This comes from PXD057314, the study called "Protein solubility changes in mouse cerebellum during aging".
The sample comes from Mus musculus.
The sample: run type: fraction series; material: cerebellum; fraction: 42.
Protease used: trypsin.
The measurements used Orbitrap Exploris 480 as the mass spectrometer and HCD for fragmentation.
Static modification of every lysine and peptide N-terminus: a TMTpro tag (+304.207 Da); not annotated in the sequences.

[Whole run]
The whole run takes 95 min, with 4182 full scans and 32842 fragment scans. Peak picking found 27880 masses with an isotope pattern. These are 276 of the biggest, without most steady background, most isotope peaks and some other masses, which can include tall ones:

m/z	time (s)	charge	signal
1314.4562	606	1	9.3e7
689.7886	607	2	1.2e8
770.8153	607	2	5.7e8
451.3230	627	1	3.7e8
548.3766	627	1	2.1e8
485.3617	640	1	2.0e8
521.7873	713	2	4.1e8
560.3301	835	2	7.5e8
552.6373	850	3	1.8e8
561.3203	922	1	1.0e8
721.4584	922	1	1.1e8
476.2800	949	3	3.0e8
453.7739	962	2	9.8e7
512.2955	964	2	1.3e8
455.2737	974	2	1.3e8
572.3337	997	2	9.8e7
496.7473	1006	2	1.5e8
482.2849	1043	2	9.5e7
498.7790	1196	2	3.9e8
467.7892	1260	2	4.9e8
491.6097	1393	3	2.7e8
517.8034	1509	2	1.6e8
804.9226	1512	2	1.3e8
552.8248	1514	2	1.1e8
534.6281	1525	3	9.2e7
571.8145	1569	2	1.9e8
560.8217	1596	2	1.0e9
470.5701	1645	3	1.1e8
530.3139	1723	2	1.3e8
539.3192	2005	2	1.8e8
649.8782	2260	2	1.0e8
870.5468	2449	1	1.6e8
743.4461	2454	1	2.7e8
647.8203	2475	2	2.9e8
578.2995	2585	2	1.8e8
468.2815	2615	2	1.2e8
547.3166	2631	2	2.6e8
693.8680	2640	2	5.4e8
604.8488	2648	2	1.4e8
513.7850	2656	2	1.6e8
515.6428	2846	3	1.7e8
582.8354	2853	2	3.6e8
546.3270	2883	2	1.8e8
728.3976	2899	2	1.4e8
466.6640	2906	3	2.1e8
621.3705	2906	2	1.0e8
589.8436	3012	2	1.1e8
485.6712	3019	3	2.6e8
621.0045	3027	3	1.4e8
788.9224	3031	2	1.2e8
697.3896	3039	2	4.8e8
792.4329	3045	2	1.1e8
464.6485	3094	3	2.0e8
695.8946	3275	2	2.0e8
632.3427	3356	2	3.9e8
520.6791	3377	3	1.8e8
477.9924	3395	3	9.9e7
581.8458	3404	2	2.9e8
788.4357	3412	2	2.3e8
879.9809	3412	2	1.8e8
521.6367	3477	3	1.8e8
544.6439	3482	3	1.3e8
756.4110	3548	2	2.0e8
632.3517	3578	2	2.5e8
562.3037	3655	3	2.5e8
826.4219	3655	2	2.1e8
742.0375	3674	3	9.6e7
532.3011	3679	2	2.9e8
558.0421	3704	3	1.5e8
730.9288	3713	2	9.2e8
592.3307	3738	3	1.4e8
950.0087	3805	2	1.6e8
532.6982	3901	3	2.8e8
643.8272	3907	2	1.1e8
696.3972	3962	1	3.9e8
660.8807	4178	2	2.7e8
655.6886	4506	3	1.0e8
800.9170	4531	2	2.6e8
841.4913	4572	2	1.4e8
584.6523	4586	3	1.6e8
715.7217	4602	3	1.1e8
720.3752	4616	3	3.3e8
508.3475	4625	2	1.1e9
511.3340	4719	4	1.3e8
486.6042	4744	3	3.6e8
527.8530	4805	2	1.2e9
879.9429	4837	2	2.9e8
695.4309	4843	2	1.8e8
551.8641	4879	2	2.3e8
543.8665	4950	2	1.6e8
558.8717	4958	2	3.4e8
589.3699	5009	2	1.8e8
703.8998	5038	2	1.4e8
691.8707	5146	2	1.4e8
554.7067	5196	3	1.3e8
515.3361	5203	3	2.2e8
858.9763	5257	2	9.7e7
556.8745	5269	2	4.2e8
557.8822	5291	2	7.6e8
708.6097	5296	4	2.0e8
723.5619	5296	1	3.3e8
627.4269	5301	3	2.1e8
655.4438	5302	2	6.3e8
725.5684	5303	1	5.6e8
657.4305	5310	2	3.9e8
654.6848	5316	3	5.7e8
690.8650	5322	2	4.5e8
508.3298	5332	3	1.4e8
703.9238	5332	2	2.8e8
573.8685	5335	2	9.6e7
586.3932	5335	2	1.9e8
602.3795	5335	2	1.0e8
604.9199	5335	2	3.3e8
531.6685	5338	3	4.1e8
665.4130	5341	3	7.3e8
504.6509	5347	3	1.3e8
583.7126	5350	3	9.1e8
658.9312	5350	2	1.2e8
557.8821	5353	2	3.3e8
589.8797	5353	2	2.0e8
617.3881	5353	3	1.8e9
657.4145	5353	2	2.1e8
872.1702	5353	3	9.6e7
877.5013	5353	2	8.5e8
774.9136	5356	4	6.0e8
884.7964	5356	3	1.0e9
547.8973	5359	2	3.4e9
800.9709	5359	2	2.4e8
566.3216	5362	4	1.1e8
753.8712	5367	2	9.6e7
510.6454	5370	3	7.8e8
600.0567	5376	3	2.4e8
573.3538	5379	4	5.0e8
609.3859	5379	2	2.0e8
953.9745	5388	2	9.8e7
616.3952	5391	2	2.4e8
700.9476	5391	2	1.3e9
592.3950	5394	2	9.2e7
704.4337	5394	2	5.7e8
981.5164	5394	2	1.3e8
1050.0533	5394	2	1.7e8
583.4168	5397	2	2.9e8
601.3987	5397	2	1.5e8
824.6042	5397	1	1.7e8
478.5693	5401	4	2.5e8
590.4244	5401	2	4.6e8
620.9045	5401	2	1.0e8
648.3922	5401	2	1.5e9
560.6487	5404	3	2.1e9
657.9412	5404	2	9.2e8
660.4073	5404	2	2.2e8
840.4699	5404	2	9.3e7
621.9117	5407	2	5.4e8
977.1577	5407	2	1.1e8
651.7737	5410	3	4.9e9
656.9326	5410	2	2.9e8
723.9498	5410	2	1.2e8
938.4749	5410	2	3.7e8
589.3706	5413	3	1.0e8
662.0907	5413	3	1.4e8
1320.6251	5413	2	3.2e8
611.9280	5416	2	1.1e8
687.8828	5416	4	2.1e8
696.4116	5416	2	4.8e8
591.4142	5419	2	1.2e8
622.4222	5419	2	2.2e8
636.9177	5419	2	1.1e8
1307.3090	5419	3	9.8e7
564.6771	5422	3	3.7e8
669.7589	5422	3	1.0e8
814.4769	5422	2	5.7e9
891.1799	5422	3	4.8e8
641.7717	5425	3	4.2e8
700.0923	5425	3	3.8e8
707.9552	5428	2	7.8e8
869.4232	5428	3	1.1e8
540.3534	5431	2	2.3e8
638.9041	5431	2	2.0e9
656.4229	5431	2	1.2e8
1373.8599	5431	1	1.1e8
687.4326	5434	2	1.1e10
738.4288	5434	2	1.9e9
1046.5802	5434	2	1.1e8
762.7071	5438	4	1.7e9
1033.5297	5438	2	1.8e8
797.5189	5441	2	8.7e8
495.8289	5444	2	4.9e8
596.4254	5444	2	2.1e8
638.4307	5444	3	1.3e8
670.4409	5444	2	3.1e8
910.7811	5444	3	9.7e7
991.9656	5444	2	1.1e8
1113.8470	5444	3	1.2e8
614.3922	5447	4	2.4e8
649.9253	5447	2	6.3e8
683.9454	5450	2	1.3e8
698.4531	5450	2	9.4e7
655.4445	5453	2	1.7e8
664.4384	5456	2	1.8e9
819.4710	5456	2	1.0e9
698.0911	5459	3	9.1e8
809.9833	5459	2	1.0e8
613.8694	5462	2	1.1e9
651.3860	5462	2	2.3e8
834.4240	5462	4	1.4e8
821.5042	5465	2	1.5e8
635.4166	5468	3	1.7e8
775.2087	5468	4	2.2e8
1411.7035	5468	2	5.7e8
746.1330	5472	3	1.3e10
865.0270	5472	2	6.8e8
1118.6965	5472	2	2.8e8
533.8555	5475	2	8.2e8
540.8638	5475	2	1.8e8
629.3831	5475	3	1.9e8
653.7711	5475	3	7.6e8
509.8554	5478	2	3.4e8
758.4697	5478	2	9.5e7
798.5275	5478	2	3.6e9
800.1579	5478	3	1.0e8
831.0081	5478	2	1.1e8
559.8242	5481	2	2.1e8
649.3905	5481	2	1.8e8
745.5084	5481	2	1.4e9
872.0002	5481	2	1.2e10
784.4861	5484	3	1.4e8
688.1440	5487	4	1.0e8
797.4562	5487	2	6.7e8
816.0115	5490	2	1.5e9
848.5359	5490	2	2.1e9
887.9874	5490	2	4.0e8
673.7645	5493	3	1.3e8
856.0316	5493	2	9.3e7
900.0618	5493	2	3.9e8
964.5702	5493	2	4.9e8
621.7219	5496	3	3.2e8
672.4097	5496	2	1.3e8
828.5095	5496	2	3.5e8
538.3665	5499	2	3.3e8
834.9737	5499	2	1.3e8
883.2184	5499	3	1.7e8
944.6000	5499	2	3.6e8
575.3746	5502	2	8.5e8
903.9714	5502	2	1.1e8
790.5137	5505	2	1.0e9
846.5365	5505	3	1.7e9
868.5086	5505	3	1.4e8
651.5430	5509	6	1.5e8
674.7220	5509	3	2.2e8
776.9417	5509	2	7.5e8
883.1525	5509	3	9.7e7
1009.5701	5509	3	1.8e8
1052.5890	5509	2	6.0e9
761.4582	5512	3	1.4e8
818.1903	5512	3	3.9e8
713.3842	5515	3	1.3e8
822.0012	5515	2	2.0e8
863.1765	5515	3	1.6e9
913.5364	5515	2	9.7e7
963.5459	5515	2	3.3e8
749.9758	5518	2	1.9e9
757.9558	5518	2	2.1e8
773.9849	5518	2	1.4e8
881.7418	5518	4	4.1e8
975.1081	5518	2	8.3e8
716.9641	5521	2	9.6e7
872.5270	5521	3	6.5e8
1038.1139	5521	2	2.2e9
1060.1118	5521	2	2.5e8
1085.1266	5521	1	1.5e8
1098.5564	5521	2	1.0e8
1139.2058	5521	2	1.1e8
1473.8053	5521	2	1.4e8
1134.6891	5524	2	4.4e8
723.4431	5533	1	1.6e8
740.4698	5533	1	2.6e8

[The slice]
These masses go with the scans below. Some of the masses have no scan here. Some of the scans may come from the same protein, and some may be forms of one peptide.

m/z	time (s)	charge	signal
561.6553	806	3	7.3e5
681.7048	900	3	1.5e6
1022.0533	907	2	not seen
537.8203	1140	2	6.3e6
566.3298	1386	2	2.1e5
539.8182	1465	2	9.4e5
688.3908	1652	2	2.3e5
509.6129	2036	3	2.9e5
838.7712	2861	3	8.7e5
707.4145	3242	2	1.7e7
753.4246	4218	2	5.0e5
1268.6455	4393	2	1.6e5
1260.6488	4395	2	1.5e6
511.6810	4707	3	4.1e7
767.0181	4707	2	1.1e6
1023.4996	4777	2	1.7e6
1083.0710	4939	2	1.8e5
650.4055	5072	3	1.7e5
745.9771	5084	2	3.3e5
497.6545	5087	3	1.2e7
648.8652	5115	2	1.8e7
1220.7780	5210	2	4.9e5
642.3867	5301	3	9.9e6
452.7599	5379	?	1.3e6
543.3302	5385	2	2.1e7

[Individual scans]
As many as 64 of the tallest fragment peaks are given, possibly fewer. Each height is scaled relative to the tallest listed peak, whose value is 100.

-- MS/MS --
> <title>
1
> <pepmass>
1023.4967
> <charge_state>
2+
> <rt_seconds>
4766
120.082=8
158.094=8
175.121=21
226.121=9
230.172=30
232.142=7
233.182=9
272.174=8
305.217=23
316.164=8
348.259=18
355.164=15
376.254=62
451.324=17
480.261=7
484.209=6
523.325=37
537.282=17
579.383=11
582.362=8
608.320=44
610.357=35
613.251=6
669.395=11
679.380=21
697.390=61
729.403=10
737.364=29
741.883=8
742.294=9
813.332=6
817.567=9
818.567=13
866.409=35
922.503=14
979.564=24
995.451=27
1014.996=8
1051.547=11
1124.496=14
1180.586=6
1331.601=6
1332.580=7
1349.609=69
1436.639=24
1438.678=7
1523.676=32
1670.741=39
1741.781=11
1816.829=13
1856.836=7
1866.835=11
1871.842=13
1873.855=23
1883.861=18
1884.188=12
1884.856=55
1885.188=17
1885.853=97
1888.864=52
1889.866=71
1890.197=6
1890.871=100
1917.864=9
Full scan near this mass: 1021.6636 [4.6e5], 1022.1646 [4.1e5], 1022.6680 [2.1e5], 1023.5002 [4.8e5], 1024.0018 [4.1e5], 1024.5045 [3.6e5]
Assignment: AFSSPQEEEEAGFTGR
Confidence in the match: firm, 99%
Assigned peaks:
- immonium F, 120.082
- y_1-NH3, 158.094
- y_1, 175.121
- internal-PQ, 226.121
- y_2, 232.142
- whole tag, 305.217
- y_3-NH3, 316.164
- a_1, 348.259
- internal-PQE, 355.164
- b_1, 376.254
- y_4, 480.261
- internal-PQEE, 484.209
- b_2, 523.325
- y_5, 537.282
- a_3, 582.362
- y_6, 608.320
- b_3, 610.357
- internal-PQEEE, 613.251
- a_4, 669.395
- b_4-H2O, 679.380
- b_4, 697.390
- y_7, 737.364
- internal-PQEEEE, 742.294
- y_8, 866.409
- b_6, 922.503
- y_9, 995.451
- b_7, 1051.547
- y_10, 1124.496
- b_8, 1180.586
- y_12-H2O, 1331.601
- y_12-NH3, 1332.580
- y_12, 1349.609
- y_13, 1436.639
- b_10, 1438.678
- y_14, 1523.676
- y_15, 1670.741

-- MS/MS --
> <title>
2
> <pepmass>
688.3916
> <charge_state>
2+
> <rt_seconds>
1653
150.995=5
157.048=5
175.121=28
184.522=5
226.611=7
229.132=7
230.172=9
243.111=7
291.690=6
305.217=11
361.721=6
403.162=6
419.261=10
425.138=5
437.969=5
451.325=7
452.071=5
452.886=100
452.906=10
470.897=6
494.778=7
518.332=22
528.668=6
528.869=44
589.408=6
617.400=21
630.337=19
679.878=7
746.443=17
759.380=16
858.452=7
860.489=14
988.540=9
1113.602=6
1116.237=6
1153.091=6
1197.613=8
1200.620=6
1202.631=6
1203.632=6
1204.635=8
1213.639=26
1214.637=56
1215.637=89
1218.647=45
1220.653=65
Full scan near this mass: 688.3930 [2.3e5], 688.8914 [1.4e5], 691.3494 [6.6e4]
Assignment: NVVENQAAAR
Confidence in the match: firm, 99%
Assigned peaks:
- y_1, 175.121
- y_2-NH3, 229.132
- whole tag, 305.217
- b_1, 419.261
- b_2, 518.332
- a_3, 589.408
- b_3, 617.400
- y_6, 630.337
- precursor-NH3^2, 679.878
- b_4, 746.443
- y_7, 759.380
- y_8, 858.452
- b_5, 860.489
- b_6, 988.540
- b_8-NH3, 1113.602

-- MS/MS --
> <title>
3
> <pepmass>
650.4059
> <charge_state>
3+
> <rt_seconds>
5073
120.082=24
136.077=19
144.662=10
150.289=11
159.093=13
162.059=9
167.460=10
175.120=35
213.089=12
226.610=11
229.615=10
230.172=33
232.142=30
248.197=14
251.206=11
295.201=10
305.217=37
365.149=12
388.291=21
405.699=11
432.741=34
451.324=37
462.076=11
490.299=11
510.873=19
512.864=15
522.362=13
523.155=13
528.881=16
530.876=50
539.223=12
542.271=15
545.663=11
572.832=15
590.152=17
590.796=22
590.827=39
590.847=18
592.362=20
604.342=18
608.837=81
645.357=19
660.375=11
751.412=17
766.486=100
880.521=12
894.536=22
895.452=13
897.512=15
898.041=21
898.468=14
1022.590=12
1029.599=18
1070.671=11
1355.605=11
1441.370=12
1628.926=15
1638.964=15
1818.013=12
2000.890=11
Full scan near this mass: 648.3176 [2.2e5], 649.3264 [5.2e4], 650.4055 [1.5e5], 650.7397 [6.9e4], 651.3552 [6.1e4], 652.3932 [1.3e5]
Assignment: ANNFKPFAK
Confidence in the match: good, 85%
Assigned peaks:
- immonium F, 120.082
- whole tag, 305.217
- y_1, 451.324
- b_2, 490.299
- y_2, 522.362
- b_5^2, 592.362
- b_3, 604.342
- b_4, 751.412
- y_4, 766.486

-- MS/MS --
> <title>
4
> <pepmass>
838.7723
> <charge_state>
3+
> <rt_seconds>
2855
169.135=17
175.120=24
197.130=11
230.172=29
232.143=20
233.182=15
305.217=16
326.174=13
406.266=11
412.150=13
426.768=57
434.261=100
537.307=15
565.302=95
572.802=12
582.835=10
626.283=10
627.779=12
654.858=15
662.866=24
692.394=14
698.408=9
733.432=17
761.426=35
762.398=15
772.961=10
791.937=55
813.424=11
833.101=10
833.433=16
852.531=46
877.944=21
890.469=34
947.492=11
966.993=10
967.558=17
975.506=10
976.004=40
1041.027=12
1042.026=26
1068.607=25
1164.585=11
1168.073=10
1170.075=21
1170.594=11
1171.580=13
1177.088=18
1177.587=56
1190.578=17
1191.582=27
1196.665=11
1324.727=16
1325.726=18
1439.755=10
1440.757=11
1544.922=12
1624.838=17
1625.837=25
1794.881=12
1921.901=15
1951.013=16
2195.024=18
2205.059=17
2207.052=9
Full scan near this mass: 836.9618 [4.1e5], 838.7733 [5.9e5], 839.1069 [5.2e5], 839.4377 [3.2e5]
Assignment: EMPVEGQDQQTDSTKGR
Confidence in the match: firm, 99%
Assigned peaks:
- internal-PV-CO, 169.135
- y_1, 175.120
- internal-PV, 197.130
- y_2, 232.143
- whole tag, 305.217
- internal-PVE, 326.174
- a_1, 406.266
- y_5^2, 426.768
- b_1, 434.261
- a_2, 537.307
- b_2, 565.302
- internal-PVEGQD, 626.283
- y_9^2, 662.866
- a_4, 733.432
- b_4, 761.426
- precursor-NH3^3, 833.101
- precursor-NH3^3 13C, 833.433
- y_5, 852.531
- b_5, 890.469
- b_6, 947.492
- y_15-NH3^2, 966.993
- y_6, 967.558
- y_15^2, 975.506
- y_16^2, 1041.027
- y_7, 1068.607
- b_16^2, 1170.594
- b_8, 1190.578
- y_8, 1196.665
- y_9, 1324.727
- y_9 13C, 1325.726
- y_10, 1439.755
- y_10 13C, 1440.757
- y_12, 1624.838
- y_12 13C, 1625.837

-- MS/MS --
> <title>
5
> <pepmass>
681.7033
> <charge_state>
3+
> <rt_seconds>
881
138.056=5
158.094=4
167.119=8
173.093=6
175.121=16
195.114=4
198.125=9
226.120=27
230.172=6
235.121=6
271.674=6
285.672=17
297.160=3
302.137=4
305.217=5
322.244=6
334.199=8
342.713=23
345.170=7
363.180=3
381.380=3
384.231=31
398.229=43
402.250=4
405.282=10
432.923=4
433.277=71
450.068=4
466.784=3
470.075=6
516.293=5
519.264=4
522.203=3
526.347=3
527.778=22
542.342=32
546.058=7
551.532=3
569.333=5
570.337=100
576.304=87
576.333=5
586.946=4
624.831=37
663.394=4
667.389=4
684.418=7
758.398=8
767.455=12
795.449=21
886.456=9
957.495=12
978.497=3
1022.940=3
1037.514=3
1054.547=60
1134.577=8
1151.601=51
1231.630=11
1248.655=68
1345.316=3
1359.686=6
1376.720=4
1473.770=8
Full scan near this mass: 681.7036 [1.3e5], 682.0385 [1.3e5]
Assignment: QHPQPPPAQNQNQVR
Confidence in the match: firm, 99%
Assigned peaks:
- y_1-NH3, 158.094
- internal-PP-CO, 167.119
- y_1, 175.121
- internal-PP, 195.114
- internal-PQ-CO, 198.125
- internal-PQ, 226.120
- internal-HP, 235.121
- b_2^2, 285.672
- internal-PAQ, 297.160
- whole tag, 305.217
- b_3^2, 334.199
- internal-HPQ, 363.180
- b_4^2, 398.229
- y_3, 402.250
- a_1, 405.282
- b_1, 433.277
- y_4, 516.293
- y_9-NH3^2, 519.264
- y_9^2, 527.778
- a_2, 542.342
- b_2, 570.337
- y_10^2, 576.304
- y_11^2, 624.831
- b_3, 667.389
- y_6, 758.398
- a_4, 767.455
- b_4, 795.449
- y_7, 886.456
- y_8, 957.495
- y_9-NH3, 1037.514
- y_9, 1054.547
- y_10-NH3, 1134.577
- y_10, 1151.601
- y_11-NH3, 1231.630
- y_11, 1248.655
- y_12-NH3, 1359.686
- y_12, 1376.720
- y_13, 1473.770

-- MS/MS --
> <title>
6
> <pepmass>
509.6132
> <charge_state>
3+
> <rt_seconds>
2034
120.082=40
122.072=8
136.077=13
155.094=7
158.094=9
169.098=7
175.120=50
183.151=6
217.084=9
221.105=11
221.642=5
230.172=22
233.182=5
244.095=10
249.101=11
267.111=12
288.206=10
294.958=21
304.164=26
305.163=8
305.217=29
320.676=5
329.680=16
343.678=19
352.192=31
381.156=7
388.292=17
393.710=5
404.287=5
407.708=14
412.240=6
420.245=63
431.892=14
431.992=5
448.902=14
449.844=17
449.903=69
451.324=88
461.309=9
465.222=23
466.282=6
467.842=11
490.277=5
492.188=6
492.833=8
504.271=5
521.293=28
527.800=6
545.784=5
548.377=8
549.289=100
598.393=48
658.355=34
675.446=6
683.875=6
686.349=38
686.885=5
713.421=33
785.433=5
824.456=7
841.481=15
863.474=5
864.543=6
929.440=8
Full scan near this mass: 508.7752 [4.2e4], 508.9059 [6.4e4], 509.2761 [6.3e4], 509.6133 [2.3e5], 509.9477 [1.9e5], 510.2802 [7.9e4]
Assignment: DEHQDFK
Confidence in the match: firm, 99%
Assigned peaks:
- immonium F, 120.082
- internal-QD, 244.095
- internal-EH-H2O, 249.101
- internal-EH, 267.111
- whole tag, 305.217
- b_3^2, 343.678
- internal-HQD, 381.156
- b_4^2, 407.708
- y_4-H2O^2, 412.240
- b_1, 420.245
- y_1, 451.324
- b_5^2, 465.222
- a_2, 521.293
- y_6-NH3^2, 545.784
- b_2, 549.289
- y_2, 598.393
- a_3, 658.355
- b_3, 686.349
- y_3, 713.421
- y_4-NH3, 824.456
- y_4, 841.481
- b_5, 929.440

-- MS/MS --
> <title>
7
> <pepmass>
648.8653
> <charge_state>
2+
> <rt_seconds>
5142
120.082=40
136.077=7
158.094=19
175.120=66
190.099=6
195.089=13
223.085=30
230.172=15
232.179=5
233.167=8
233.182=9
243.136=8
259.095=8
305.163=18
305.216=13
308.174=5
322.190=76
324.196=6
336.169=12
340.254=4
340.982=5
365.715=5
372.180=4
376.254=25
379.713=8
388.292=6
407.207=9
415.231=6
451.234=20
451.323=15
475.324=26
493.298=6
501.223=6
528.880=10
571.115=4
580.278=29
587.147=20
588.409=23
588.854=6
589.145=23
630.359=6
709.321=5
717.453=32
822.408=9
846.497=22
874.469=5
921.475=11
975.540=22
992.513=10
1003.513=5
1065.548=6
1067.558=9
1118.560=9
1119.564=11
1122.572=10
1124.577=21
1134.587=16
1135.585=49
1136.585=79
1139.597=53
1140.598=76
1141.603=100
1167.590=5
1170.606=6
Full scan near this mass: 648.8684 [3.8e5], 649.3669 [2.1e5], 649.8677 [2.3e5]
Assignment: AVLEEEFR
Confidence in the match: firm, 99%
Assigned peaks:
- immonium F, 120.082
- y_1-NH3, 158.094
- y_1, 175.120
- y_2-NH3, 305.163
- whole tag, 305.216
- y_2, 322.190
- internal-LEE, 372.180
- b_1, 376.254
- y_3, 451.234
- b_2, 475.324
- internal-LEEE, 501.223
- y_4, 580.278
- b_3, 588.409
- y_5, 709.321
- b_4, 717.453
- y_6, 822.408
- b_5, 846.497
- y_7, 921.475
- b_6, 975.540

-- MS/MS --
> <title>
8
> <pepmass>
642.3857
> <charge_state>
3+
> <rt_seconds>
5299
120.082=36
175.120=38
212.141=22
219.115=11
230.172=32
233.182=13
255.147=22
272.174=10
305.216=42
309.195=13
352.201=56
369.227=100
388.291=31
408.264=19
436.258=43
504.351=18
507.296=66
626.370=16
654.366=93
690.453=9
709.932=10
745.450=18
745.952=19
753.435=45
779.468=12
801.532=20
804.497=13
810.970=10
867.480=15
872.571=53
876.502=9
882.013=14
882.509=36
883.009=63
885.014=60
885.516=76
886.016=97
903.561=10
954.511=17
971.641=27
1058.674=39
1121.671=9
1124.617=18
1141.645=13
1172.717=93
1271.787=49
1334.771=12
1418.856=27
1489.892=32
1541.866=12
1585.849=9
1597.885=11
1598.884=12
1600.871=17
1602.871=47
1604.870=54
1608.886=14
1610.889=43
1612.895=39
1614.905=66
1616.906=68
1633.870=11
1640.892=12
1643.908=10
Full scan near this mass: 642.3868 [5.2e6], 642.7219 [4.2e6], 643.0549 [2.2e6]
Assignment: MAFVNSVAKPPR
Confidence in the match: firm, 99%
Assigned peaks:
- immonium F, 120.082
- y_1, 175.120
- internal-AF, 219.115
- y_2-NH3, 255.147
- y_2, 272.174
- whole tag, 305.216
- y_3-NH3, 352.201
- y_3, 369.227
- a_1, 408.264
- b_1, 436.258
- internal-AK, 504.351
- b_2, 507.296
- a_3, 626.370
- b_3, 654.366
- internal-SVAK, 690.453
- y_10^2, 709.932
- y_11^2, 745.450
- y_11^2 13C, 745.952
- b_4, 753.435
- y_4, 801.532
- b_5, 867.480
- y_5, 872.571
- b_6, 954.511
- y_6, 971.641
- y_7, 1058.674
- b_8, 1124.617
- y_8, 1172.717
- y_9, 1271.787
- y_10, 1418.856
- y_11, 1489.892

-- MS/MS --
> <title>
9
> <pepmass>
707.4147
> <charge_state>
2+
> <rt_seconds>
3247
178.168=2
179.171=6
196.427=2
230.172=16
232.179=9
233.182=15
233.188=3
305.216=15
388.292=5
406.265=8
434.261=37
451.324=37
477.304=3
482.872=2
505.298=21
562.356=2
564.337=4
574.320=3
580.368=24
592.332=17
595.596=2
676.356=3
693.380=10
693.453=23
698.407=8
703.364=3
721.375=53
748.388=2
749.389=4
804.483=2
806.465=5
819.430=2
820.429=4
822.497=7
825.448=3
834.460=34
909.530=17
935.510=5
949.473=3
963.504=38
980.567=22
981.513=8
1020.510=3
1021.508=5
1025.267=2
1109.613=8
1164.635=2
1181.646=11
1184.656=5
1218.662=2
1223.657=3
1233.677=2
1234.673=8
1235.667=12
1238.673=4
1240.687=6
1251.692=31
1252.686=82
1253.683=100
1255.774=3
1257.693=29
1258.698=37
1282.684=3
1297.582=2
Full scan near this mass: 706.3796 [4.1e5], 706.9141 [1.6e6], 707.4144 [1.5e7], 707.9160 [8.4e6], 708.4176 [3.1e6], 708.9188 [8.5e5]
Assignment: EASELEK
Confidence in the match: firm, 99%
Assigned peaks:
- whole tag, 305.216
- a_1, 406.265
- b_1, 434.261
- y_1, 451.324
- a_2, 477.304
- b_2, 505.298
- y_2-H2O, 562.356
- a_3, 564.337
- b_3-H2O, 574.320
- y_2, 580.368
- b_3, 592.332
- a_4, 693.380
- y_3, 693.453
- precursor-H2O^2, 698.407
- b_4-H2O, 703.364
- b_4, 721.375
- y_4-H2O, 804.483
- a_5, 806.465
- y_4, 822.497
- b_5, 834.460
- y_5, 909.530
- a_6, 935.510
- b_6, 963.504
- y_6, 980.567

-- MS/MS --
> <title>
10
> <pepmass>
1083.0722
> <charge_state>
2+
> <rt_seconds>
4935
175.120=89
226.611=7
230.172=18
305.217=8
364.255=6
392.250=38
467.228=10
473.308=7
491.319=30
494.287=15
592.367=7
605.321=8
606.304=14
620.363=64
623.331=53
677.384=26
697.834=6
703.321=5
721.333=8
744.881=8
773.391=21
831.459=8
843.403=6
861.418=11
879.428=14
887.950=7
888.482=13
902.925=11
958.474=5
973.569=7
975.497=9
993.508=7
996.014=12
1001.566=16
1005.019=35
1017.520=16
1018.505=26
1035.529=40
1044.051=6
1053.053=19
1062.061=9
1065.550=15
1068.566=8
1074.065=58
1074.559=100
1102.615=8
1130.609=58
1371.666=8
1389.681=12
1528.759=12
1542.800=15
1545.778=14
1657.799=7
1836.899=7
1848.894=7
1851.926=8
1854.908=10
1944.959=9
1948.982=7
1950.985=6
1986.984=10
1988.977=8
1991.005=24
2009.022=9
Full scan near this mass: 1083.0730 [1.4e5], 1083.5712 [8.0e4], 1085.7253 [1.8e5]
Assignment: SVEGPGGLEPSLDEYRR
Confidence in the match: firm, 99%
Assigned peaks:
- y_1, 175.120
- whole tag, 305.217
- a_1, 364.255
- b_1, 392.250
- b_2-H2O, 473.308
- b_2, 491.319
- y_3, 494.287
- a_3, 592.367
- y_4-H2O, 605.321
- y_4-NH3, 606.304
- b_3, 620.363
- y_4, 623.331
- b_4, 677.384
- y_5-NH3, 721.333
- y_13^2, 744.881
- y_14^2, 773.391
- b_6, 831.459
- b_7, 888.482
- a_8, 973.569
- b_16^2, 996.014
- b_8, 1001.566
- y_8-H2O, 1017.520
- y_8-NH3, 1018.505
- y_8, 1035.529
- precursor-H2O^2, 1074.065
- precursor-NH3^2, 1074.559
- a_9, 1102.615
- b_9, 1130.609
- y_14-NH3, 1528.759
- b_13, 1542.800
- y_14, 1545.778
- y_15-NH3, 1657.799
- b_16, 1991.005

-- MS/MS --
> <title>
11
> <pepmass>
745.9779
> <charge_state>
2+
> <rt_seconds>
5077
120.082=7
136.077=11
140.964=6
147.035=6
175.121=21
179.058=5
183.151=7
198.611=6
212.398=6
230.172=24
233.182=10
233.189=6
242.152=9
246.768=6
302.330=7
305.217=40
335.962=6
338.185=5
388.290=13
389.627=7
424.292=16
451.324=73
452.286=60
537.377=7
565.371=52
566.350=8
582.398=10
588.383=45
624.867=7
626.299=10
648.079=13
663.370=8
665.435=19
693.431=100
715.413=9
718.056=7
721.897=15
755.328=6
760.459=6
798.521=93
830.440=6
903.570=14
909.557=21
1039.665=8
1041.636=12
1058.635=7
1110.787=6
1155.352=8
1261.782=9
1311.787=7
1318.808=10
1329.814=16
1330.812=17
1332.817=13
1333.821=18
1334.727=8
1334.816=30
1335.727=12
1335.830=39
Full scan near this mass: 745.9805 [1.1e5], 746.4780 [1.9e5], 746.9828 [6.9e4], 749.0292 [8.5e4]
Assignment: FLQPIHK
Confidence in the match: good, 95%
Assigned peaks:
- immonium F, 120.082
- internal-LQ, 242.152
- whole tag, 305.217
- a_1, 424.292
- y_1, 451.324
- b_1, 452.286
- a_2, 537.377
- b_2, 565.371
- y_2, 588.383
- a_3, 665.435
- b_3, 693.431
- y_4, 798.521
- b_5, 903.570
- y_5-NH3, 909.557
- y_6, 1039.665

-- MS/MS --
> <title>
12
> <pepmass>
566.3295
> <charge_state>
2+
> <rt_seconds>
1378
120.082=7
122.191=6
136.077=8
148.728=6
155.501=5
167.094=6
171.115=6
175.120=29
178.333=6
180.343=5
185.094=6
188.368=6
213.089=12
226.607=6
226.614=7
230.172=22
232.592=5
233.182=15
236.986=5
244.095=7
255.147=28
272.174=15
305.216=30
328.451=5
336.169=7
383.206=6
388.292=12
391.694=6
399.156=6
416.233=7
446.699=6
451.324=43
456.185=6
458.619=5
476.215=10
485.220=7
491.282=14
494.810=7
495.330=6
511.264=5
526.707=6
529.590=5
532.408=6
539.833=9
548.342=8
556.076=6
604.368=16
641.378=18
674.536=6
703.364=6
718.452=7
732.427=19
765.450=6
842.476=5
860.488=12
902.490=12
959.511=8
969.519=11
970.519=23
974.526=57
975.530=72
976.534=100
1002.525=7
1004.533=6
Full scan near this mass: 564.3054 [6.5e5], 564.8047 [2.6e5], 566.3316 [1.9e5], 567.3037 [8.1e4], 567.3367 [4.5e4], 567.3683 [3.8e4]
Assignment: GELQQPR
Confidence in the match: firm, 99%
Assigned peaks:
- y_1, 175.120
- y_2-NH3, 255.147
- y_2, 272.174
- whole tag, 305.216
- y_3-NH3, 383.206
- b_2, 491.282
- y_4-NH3, 511.264
- b_3, 604.368
- y_5, 641.378
- b_4, 732.427
- b_5-H2O, 842.476
- b_5, 860.488

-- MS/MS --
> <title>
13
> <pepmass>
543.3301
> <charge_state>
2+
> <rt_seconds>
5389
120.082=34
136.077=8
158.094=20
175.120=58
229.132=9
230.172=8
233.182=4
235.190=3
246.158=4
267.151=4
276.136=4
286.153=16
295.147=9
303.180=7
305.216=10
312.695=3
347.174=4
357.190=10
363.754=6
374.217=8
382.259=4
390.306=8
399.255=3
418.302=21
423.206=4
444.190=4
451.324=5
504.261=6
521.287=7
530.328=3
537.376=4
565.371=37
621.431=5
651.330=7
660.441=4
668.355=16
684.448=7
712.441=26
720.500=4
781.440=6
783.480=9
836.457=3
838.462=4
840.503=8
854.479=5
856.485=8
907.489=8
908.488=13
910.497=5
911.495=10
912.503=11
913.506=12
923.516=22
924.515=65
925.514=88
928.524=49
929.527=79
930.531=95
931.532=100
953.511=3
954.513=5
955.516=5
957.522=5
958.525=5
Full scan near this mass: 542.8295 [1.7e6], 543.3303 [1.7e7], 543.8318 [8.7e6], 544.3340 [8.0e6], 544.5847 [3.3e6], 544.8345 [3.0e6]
Assignment: LFFAGAR
Confidence in the match: firm, 99%
Assigned peaks:
- immonium F, 120.082
- y_1-NH3, 158.094
- y_1, 175.120
- y_2-NH3, 229.132
- y_2, 246.158
- internal-FAG, 276.136
- y_3-NH3, 286.153
- y_3, 303.180
- whole tag, 305.216
- internal-FAGA, 347.174
- y_4-NH3, 357.190
- y_4, 374.217
- a_1, 390.306
- b_1, 418.302
- internal-FFAG, 423.206
- y_5-NH3, 504.261
- y_5, 521.287
- a_2, 537.376
- b_2, 565.371
- y_6-NH3, 651.330
- y_6, 668.355
- a_3, 684.448
- b_3, 712.441
- b_4, 783.480
- b_5, 840.503

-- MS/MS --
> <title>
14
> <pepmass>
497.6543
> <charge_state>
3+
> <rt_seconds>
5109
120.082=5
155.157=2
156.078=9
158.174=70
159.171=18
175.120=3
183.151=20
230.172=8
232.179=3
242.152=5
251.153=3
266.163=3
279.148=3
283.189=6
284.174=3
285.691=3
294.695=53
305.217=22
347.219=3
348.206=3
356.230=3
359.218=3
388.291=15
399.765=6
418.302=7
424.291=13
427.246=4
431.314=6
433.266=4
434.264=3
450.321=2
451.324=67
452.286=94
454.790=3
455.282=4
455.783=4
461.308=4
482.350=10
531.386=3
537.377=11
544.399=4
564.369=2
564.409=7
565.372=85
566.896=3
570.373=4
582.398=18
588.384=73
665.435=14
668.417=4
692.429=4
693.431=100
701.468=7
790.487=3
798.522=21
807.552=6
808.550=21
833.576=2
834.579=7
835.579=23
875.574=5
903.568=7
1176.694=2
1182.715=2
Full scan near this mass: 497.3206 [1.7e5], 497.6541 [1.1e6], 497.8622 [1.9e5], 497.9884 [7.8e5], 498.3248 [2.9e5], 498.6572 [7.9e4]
Same neutral mass as scan 11, at another charge. Recurring here: that scan's b_1, b_2, b_3, b_5, y_1, y_2 and y_4.
Assignment: FLQPIHK
Confidence in the match: firm, 99%
Assigned peaks:
- immonium F, 120.082
- internal-LQ, 242.152
- internal-IH, 251.153
- y_2^2, 294.695
- whole tag, 305.217
- internal-PIH, 348.206
- y_4^2, 399.765
- a_1, 424.291
- y_1, 451.324
- b_1, 452.286
- y_5-NH3^2, 455.282
- y_5-NH3^2 13C, 455.783
- a_2, 537.377
- b_2, 565.372
- y_2-H2O, 570.373
- y_2, 588.384
- a_3, 665.435
- b_3, 693.431
- y_3, 701.468
- b_4, 790.487
- y_4, 798.522
- a_5, 875.574
- b_5, 903.568

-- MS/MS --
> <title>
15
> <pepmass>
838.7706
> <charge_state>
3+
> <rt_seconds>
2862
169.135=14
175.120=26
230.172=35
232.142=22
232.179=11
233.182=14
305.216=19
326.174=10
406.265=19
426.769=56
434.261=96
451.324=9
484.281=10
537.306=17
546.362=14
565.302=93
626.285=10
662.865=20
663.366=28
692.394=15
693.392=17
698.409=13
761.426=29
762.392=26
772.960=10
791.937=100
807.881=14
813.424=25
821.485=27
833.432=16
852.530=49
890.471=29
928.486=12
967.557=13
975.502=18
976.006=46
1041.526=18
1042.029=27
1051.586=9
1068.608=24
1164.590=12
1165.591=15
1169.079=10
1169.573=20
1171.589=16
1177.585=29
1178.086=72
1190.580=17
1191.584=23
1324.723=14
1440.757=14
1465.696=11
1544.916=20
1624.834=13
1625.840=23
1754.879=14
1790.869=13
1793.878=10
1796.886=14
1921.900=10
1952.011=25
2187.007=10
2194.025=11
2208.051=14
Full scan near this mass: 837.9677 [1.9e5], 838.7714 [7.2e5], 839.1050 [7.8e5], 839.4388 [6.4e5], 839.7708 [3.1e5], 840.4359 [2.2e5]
Same precursor as scan 4 and at about the same time. The peaks in common include that scan's y_5, y_5^2, y_6, y_7, y_9, y_9^2, y_12 and y_15^2.
Assignment: EMPVEGQDQQTDSTKGR
Confidence in the match: firm, 99%
Assigned peaks:
- y_1, 175.120
- y_2, 232.142
- whole tag, 305.216
- internal-PVE, 326.174
- a_1, 406.265
- y_5^2, 426.769
- b_1, 434.261
- y_6^2, 484.281
- a_2, 537.306
- b_2, 565.302
- internal-PVEGQD, 626.285
- y_9^2, 662.865
- y_9^2 13C, 663.366
- b_4, 761.426
- y_5, 852.530
- b_5, 890.471
- y_6, 967.557
- y_15^2, 975.502
- y_7-NH3, 1051.586
- y_7, 1068.608
- b_8, 1190.580
- b_8 13C, 1191.584
- y_9, 1324.723
- y_12, 1624.834
- y_12 13C, 1625.840

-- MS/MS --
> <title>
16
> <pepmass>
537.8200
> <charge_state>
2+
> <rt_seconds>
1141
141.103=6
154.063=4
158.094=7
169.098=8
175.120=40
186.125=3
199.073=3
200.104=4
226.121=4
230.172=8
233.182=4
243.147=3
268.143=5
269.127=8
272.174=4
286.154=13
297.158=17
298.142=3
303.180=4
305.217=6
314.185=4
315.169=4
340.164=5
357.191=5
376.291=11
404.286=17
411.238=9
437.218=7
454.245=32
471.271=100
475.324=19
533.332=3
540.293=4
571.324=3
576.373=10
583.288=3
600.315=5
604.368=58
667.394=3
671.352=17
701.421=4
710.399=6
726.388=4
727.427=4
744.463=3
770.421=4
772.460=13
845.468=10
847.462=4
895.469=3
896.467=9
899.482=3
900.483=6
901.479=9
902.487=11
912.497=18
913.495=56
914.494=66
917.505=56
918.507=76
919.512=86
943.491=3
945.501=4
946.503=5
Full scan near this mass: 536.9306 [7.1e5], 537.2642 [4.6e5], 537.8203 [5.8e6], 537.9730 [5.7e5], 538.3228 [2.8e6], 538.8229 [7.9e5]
Assignment: VAEPAQR
Confidence in the match: firm, 99%
Assigned peaks:
- y_1-NH3, 158.094
- y_1, 175.120
- y_2-NH3, 286.154
- internal-PAQ, 297.158
- internal-AEP, 298.142
- y_2, 303.180
- whole tag, 305.217
- y_3-NH3, 357.191
- a_1, 376.291
- b_1, 404.286
- y_4-NH3, 454.245
- y_4, 471.271
- b_2, 475.324
- a_3, 576.373
- y_5-NH3, 583.288
- y_5, 600.315
- b_3, 604.368
- y_6, 671.352
- b_4, 701.421
- a_5, 744.463
- b_5, 772.460

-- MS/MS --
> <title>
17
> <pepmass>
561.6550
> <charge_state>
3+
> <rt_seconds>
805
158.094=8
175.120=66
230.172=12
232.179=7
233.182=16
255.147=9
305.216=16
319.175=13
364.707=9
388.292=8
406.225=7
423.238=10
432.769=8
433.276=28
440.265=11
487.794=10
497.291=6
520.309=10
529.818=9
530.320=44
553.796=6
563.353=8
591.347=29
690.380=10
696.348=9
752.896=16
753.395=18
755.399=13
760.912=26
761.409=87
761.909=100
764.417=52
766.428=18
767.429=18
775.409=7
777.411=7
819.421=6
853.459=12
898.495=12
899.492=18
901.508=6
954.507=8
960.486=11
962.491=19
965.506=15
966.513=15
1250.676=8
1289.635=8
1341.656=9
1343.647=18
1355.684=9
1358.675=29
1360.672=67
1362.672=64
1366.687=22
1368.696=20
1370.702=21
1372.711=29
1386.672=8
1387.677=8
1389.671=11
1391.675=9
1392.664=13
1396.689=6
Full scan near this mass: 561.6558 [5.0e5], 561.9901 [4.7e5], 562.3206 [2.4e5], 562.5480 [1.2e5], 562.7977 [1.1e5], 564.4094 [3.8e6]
Assignment: QQEEEKQR
Confidence in the match: good, 90%
Assigned peaks:
- y_1-NH3, 158.094
- y_1, 175.120
- whole tag, 305.216
- y_4^2, 432.769
- b_1, 433.276
- y_5^2, 497.291
- b_3, 690.380
- b_4, 819.421
- y_7, 1250.676
Probable second peptide in the scan: GASAHTSPQTPPAR (3+), giving y_4 440.265, b_3 520.309, b_4 591.347, y_7 766.428, y_8 853.459, y_9 954.507

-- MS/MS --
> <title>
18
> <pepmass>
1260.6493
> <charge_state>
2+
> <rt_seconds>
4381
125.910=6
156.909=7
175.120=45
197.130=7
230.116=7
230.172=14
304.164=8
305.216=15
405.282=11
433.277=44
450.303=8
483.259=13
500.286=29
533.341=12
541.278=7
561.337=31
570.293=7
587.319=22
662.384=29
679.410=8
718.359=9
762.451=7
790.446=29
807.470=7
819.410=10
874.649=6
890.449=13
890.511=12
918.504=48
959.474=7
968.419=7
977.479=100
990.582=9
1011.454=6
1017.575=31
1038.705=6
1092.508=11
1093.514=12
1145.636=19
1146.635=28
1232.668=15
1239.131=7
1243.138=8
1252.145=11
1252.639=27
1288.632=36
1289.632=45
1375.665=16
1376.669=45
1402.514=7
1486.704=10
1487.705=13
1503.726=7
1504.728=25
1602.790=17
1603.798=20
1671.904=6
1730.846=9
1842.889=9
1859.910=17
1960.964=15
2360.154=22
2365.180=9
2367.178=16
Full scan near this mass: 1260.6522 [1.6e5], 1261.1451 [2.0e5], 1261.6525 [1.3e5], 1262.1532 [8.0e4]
Assignment: QQTQQVQSPVDSATMSPVER
Confidence in the match: firm, 99%
Assigned peaks:
- y_1, 175.120
- internal-PV, 197.130
- internal-QT, 230.116
- y_2, 304.164
- whole tag, 305.216
- a_1, 405.282
- b_1, 433.277
- y_4-NH3, 483.259
- y_4, 500.286
- a_2, 533.341
- b_2, 561.337
- y_5-NH3, 570.293
- y_5, 587.319
- b_3, 662.384
- y_6, 718.359
- a_4, 762.451
- b_4, 790.446
- y_7, 819.410
- y_8, 890.449
- a_5, 890.511
- b_5, 918.504
- y_9-H2O, 959.474
- y_9, 977.479
- b_6, 1017.575
- y_10, 1092.508
- y_10 13C, 1093.514
- b_7, 1145.636
- b_8, 1232.668
- precursor-NH3^2, 1252.145
- precursor-NH3^2 13C, 1252.639
- y_12, 1288.632
- y_12 13C, 1289.632
- y_13, 1375.665
- y_14-NH3, 1486.704
- y_14-NH3 13C, 1487.705
- y_14, 1503.726
- y_15, 1602.790
- y_15 13C, 1603.798
- y_16, 1730.846

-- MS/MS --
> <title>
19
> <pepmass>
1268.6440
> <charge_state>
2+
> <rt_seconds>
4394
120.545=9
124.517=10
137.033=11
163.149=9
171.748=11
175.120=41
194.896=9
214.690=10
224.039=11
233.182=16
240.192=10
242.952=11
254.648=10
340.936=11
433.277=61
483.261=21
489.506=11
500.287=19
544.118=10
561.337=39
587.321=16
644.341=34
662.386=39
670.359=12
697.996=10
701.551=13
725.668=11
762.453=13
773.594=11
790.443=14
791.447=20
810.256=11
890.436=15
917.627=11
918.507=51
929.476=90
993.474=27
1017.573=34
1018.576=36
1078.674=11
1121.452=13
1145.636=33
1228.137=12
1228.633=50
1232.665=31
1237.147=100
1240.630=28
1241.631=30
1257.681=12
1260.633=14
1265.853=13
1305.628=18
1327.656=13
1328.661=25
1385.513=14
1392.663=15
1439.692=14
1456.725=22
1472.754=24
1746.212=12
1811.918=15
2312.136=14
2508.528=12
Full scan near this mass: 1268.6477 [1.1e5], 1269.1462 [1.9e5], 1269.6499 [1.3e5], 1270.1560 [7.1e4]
Relative to scan 18, the neutral mass is about 15.99 Da heavier. Shared peaks include scan 18's b_4, b_5, b_6, b_7, b_8, y_1, y_4 and y_5. Moved by the same mass: that scan's y_9 to 993.474.
Assignment: QQTQQVQSPVDSATM[Oxidation]SPVER
Confidence in the match: firm, 99%
Assigned peaks:
- y_1, 175.120
- b_1, 433.277
- y_4-NH3, 483.261
- y_4, 500.287
- b_2, 561.337
- y_5, 587.321
- b_3, 662.386
- y_6-CH4SO, 670.359
- a_4, 762.453
- b_4, 790.443
- b_5, 918.507
- y_9-CH4SO, 929.476
- y_9, 993.474
- b_6, 1017.573
- b_6 13C, 1018.576
- b_7, 1145.636
- b_8, 1232.665
- y_12-CH4SO, 1240.630
- y_12-CH4SO 13C, 1241.631
- y_13-CH4SO, 1327.656

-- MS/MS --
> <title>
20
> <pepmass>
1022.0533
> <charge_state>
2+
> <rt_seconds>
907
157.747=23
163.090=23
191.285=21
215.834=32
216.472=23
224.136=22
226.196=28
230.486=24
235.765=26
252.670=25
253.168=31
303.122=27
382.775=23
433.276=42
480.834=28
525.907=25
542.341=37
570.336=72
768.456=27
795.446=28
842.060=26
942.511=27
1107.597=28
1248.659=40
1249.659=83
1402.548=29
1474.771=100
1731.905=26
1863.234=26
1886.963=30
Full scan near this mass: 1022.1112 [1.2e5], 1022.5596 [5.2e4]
The same neutral mass as scan 5, at another charge and at about the same time. Shared peaks include scan 5's b_1, b_2, b_4 and y_11.
Assignment: QHPQPPPAQNQNQVR
Confidence in the match: tentative, 60%
Assigned peaks:
- b_1, 433.276
- a_2, 542.341
- b_2, 570.336
- b_4, 795.446
- y_11, 1248.659

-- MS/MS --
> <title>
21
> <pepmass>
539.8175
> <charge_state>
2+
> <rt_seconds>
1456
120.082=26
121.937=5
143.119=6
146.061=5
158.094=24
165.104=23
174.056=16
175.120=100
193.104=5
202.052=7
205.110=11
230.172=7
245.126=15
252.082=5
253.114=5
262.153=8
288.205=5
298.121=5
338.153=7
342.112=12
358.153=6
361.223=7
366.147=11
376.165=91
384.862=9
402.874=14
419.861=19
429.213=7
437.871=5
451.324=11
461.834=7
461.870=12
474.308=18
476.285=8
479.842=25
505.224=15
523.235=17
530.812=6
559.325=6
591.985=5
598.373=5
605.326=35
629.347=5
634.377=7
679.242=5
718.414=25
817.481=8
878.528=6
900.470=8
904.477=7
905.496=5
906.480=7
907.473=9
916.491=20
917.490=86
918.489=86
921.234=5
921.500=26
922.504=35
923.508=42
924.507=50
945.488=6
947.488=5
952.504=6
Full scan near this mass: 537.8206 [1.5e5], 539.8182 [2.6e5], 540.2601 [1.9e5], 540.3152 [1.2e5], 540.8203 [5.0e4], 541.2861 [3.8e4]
Assignment: GNEIVSR
Confidence in the match: firm, 98%
Assigned peaks:
- y_1-NH3, 158.094
- y_1, 175.120
- y_2-NH3, 245.126
- y_2, 262.153
- y_3, 361.223
- y_4, 474.308
- b_2, 476.285
- precursor-H2O^2, 530.812
- b_3, 605.326
- b_4, 718.414
- b_5, 817.481

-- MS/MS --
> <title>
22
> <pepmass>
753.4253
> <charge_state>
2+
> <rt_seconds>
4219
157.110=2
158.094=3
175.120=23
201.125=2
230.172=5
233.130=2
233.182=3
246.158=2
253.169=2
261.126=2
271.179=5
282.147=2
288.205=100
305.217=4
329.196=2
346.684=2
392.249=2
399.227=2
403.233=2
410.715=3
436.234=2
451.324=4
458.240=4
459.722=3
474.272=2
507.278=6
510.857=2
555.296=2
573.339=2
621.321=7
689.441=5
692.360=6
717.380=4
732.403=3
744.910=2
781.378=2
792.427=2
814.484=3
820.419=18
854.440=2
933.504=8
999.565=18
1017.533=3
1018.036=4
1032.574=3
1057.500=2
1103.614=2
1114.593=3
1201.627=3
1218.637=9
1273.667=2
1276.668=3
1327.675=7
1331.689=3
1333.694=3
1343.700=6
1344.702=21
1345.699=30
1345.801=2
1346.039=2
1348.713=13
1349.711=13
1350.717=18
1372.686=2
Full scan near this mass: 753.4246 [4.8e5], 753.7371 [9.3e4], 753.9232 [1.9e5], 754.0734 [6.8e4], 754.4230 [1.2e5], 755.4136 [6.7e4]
Assignment: SDNAQIVADIR
Confidence in the match: firm, 99%
Assigned peaks:
- y_1-H2O, 157.110
- y_1-NH3, 158.094
- y_1, 175.120
- y_2-NH3, 271.179
- y_2, 288.205
- whole tag, 305.217
- b_1, 392.249
- internal-IVAD, 399.227
- y_3, 403.233
- y_4, 474.272
- b_2, 507.278
- y_5, 573.339
- b_3, 621.321
- b_4, 692.360
- precursor-NH3^2, 744.910
- a_5, 792.427
- y_7, 814.484
- b_5, 820.419
- b_6, 933.504
- y_9, 999.565
- b_7, 1032.574
- b_8, 1103.614
- y_10, 1114.593
- b_9, 1218.637

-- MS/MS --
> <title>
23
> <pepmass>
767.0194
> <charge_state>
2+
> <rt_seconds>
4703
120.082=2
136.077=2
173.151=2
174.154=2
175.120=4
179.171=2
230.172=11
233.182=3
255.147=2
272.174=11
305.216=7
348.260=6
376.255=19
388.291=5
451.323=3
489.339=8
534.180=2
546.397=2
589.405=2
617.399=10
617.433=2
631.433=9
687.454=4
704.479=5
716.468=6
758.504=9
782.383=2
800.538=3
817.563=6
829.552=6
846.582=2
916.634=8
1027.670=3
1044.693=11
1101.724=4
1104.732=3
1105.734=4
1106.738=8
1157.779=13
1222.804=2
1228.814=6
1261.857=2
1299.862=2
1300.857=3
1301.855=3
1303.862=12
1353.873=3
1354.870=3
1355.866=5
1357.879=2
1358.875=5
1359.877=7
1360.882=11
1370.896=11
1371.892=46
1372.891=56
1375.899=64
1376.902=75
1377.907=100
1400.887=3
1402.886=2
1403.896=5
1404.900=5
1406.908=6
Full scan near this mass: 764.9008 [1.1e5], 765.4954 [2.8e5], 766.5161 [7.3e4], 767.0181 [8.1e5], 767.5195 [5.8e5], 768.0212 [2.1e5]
Assignment: ALQVLKPR
Confidence in the match: firm, 99%
Assigned peaks:
- y_1, 175.120
- y_2-NH3, 255.147
- y_2, 272.174
- whole tag, 305.216
- a_1, 348.260
- b_1, 376.255
- b_2, 489.339
- a_3, 589.405
- b_3, 617.399
- b_6^2, 631.433
- y_3-NH3, 687.454
- y_3, 704.479
- b_4, 716.468
- precursor-NH3^2, 758.504
- y_4-NH3, 800.538
- y_4, 817.563
- b_5, 829.552
- y_5, 916.634
- y_6-NH3, 1027.670
- y_6, 1044.693
- y_7, 1157.779
- b_6, 1261.857

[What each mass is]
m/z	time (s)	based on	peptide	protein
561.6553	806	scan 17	QQEEEKQR	Znf512
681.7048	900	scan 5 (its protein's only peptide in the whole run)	QHPQPPPAQNQNQVR	Zyx (rests on one peptide)
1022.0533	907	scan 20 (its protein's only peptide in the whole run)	QHPQPPPAQNQNQVR (uncertain)	Zyx, if the peptide is right (rests on one peptide)
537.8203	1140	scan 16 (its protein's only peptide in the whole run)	VAEPAQR	Cpne6 (rests on one peptide)
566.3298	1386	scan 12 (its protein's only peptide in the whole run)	GELQQPR	Abcc10 (rests on one peptide)
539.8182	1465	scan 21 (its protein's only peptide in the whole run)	GNEIVSR	Ston2 (rests on one peptide)
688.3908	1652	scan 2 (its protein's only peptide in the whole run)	NVVENQAAAR	Nbr1 (rests on one peptide)
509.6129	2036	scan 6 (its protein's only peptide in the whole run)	DEHQDFK	Mrps33 (rests on one peptide)
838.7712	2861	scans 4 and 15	EMPVEGQDQQTDSTKGR	Rasal2
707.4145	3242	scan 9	EASELEK	Znf512
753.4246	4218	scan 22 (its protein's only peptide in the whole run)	SDNAQIVADIR	Ighmbp2 (rests on one peptide)
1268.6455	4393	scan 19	QQTQQVQSPVDSATM[Oxidation]SPVER	Rasal2
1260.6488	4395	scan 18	QQTQQVQSPVDSATMSPVER	Rasal2
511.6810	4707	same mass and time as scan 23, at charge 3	ALQVLKPR	Gde1
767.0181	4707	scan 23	ALQVLKPR	Gde1
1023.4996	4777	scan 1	AFSSPQEEEEAGFTGR	Eloa
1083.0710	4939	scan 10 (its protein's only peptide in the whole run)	SVEGPGGLEPSLDEYRR	Fam171a2 (rests on one peptide)
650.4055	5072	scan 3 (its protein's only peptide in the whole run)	ANNFKPFAK	Gpatch1 (rests on one peptide)
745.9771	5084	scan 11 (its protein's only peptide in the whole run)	FLQPIHK	Sec23b (rests on one peptide)
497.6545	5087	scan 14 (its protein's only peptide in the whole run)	FLQPIHK	Sec23b (rests on one peptide)
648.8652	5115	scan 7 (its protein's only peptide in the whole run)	AVLEEEFR	Rogdi (rests on one peptide)
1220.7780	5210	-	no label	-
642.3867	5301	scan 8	MAFVNSVAKPPR	Eloa
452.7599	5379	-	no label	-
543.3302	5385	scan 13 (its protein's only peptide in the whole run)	LFFAGAR	Slc7a8 (rests on one peptide)

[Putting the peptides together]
- Scans 1 and 8: 2 peptides of Elongin-A (Eloa, Q8CB77). These scans cover residues 512-527 and 662-673 of its 773 residues.
- Scans 4, 15, 18 and 19: 2 peptides of RAS protein activator like 2 (Rasal2, E9PW37). These scans cover residues 110-126 and 1086-1105 of its 1286 residues.
- Scans 9 and 17: 2 peptides of Zinc finger protein 512 (Znf512, Q69Z99). These scans cover residues 281-287 and 490-497 of its 562 residues.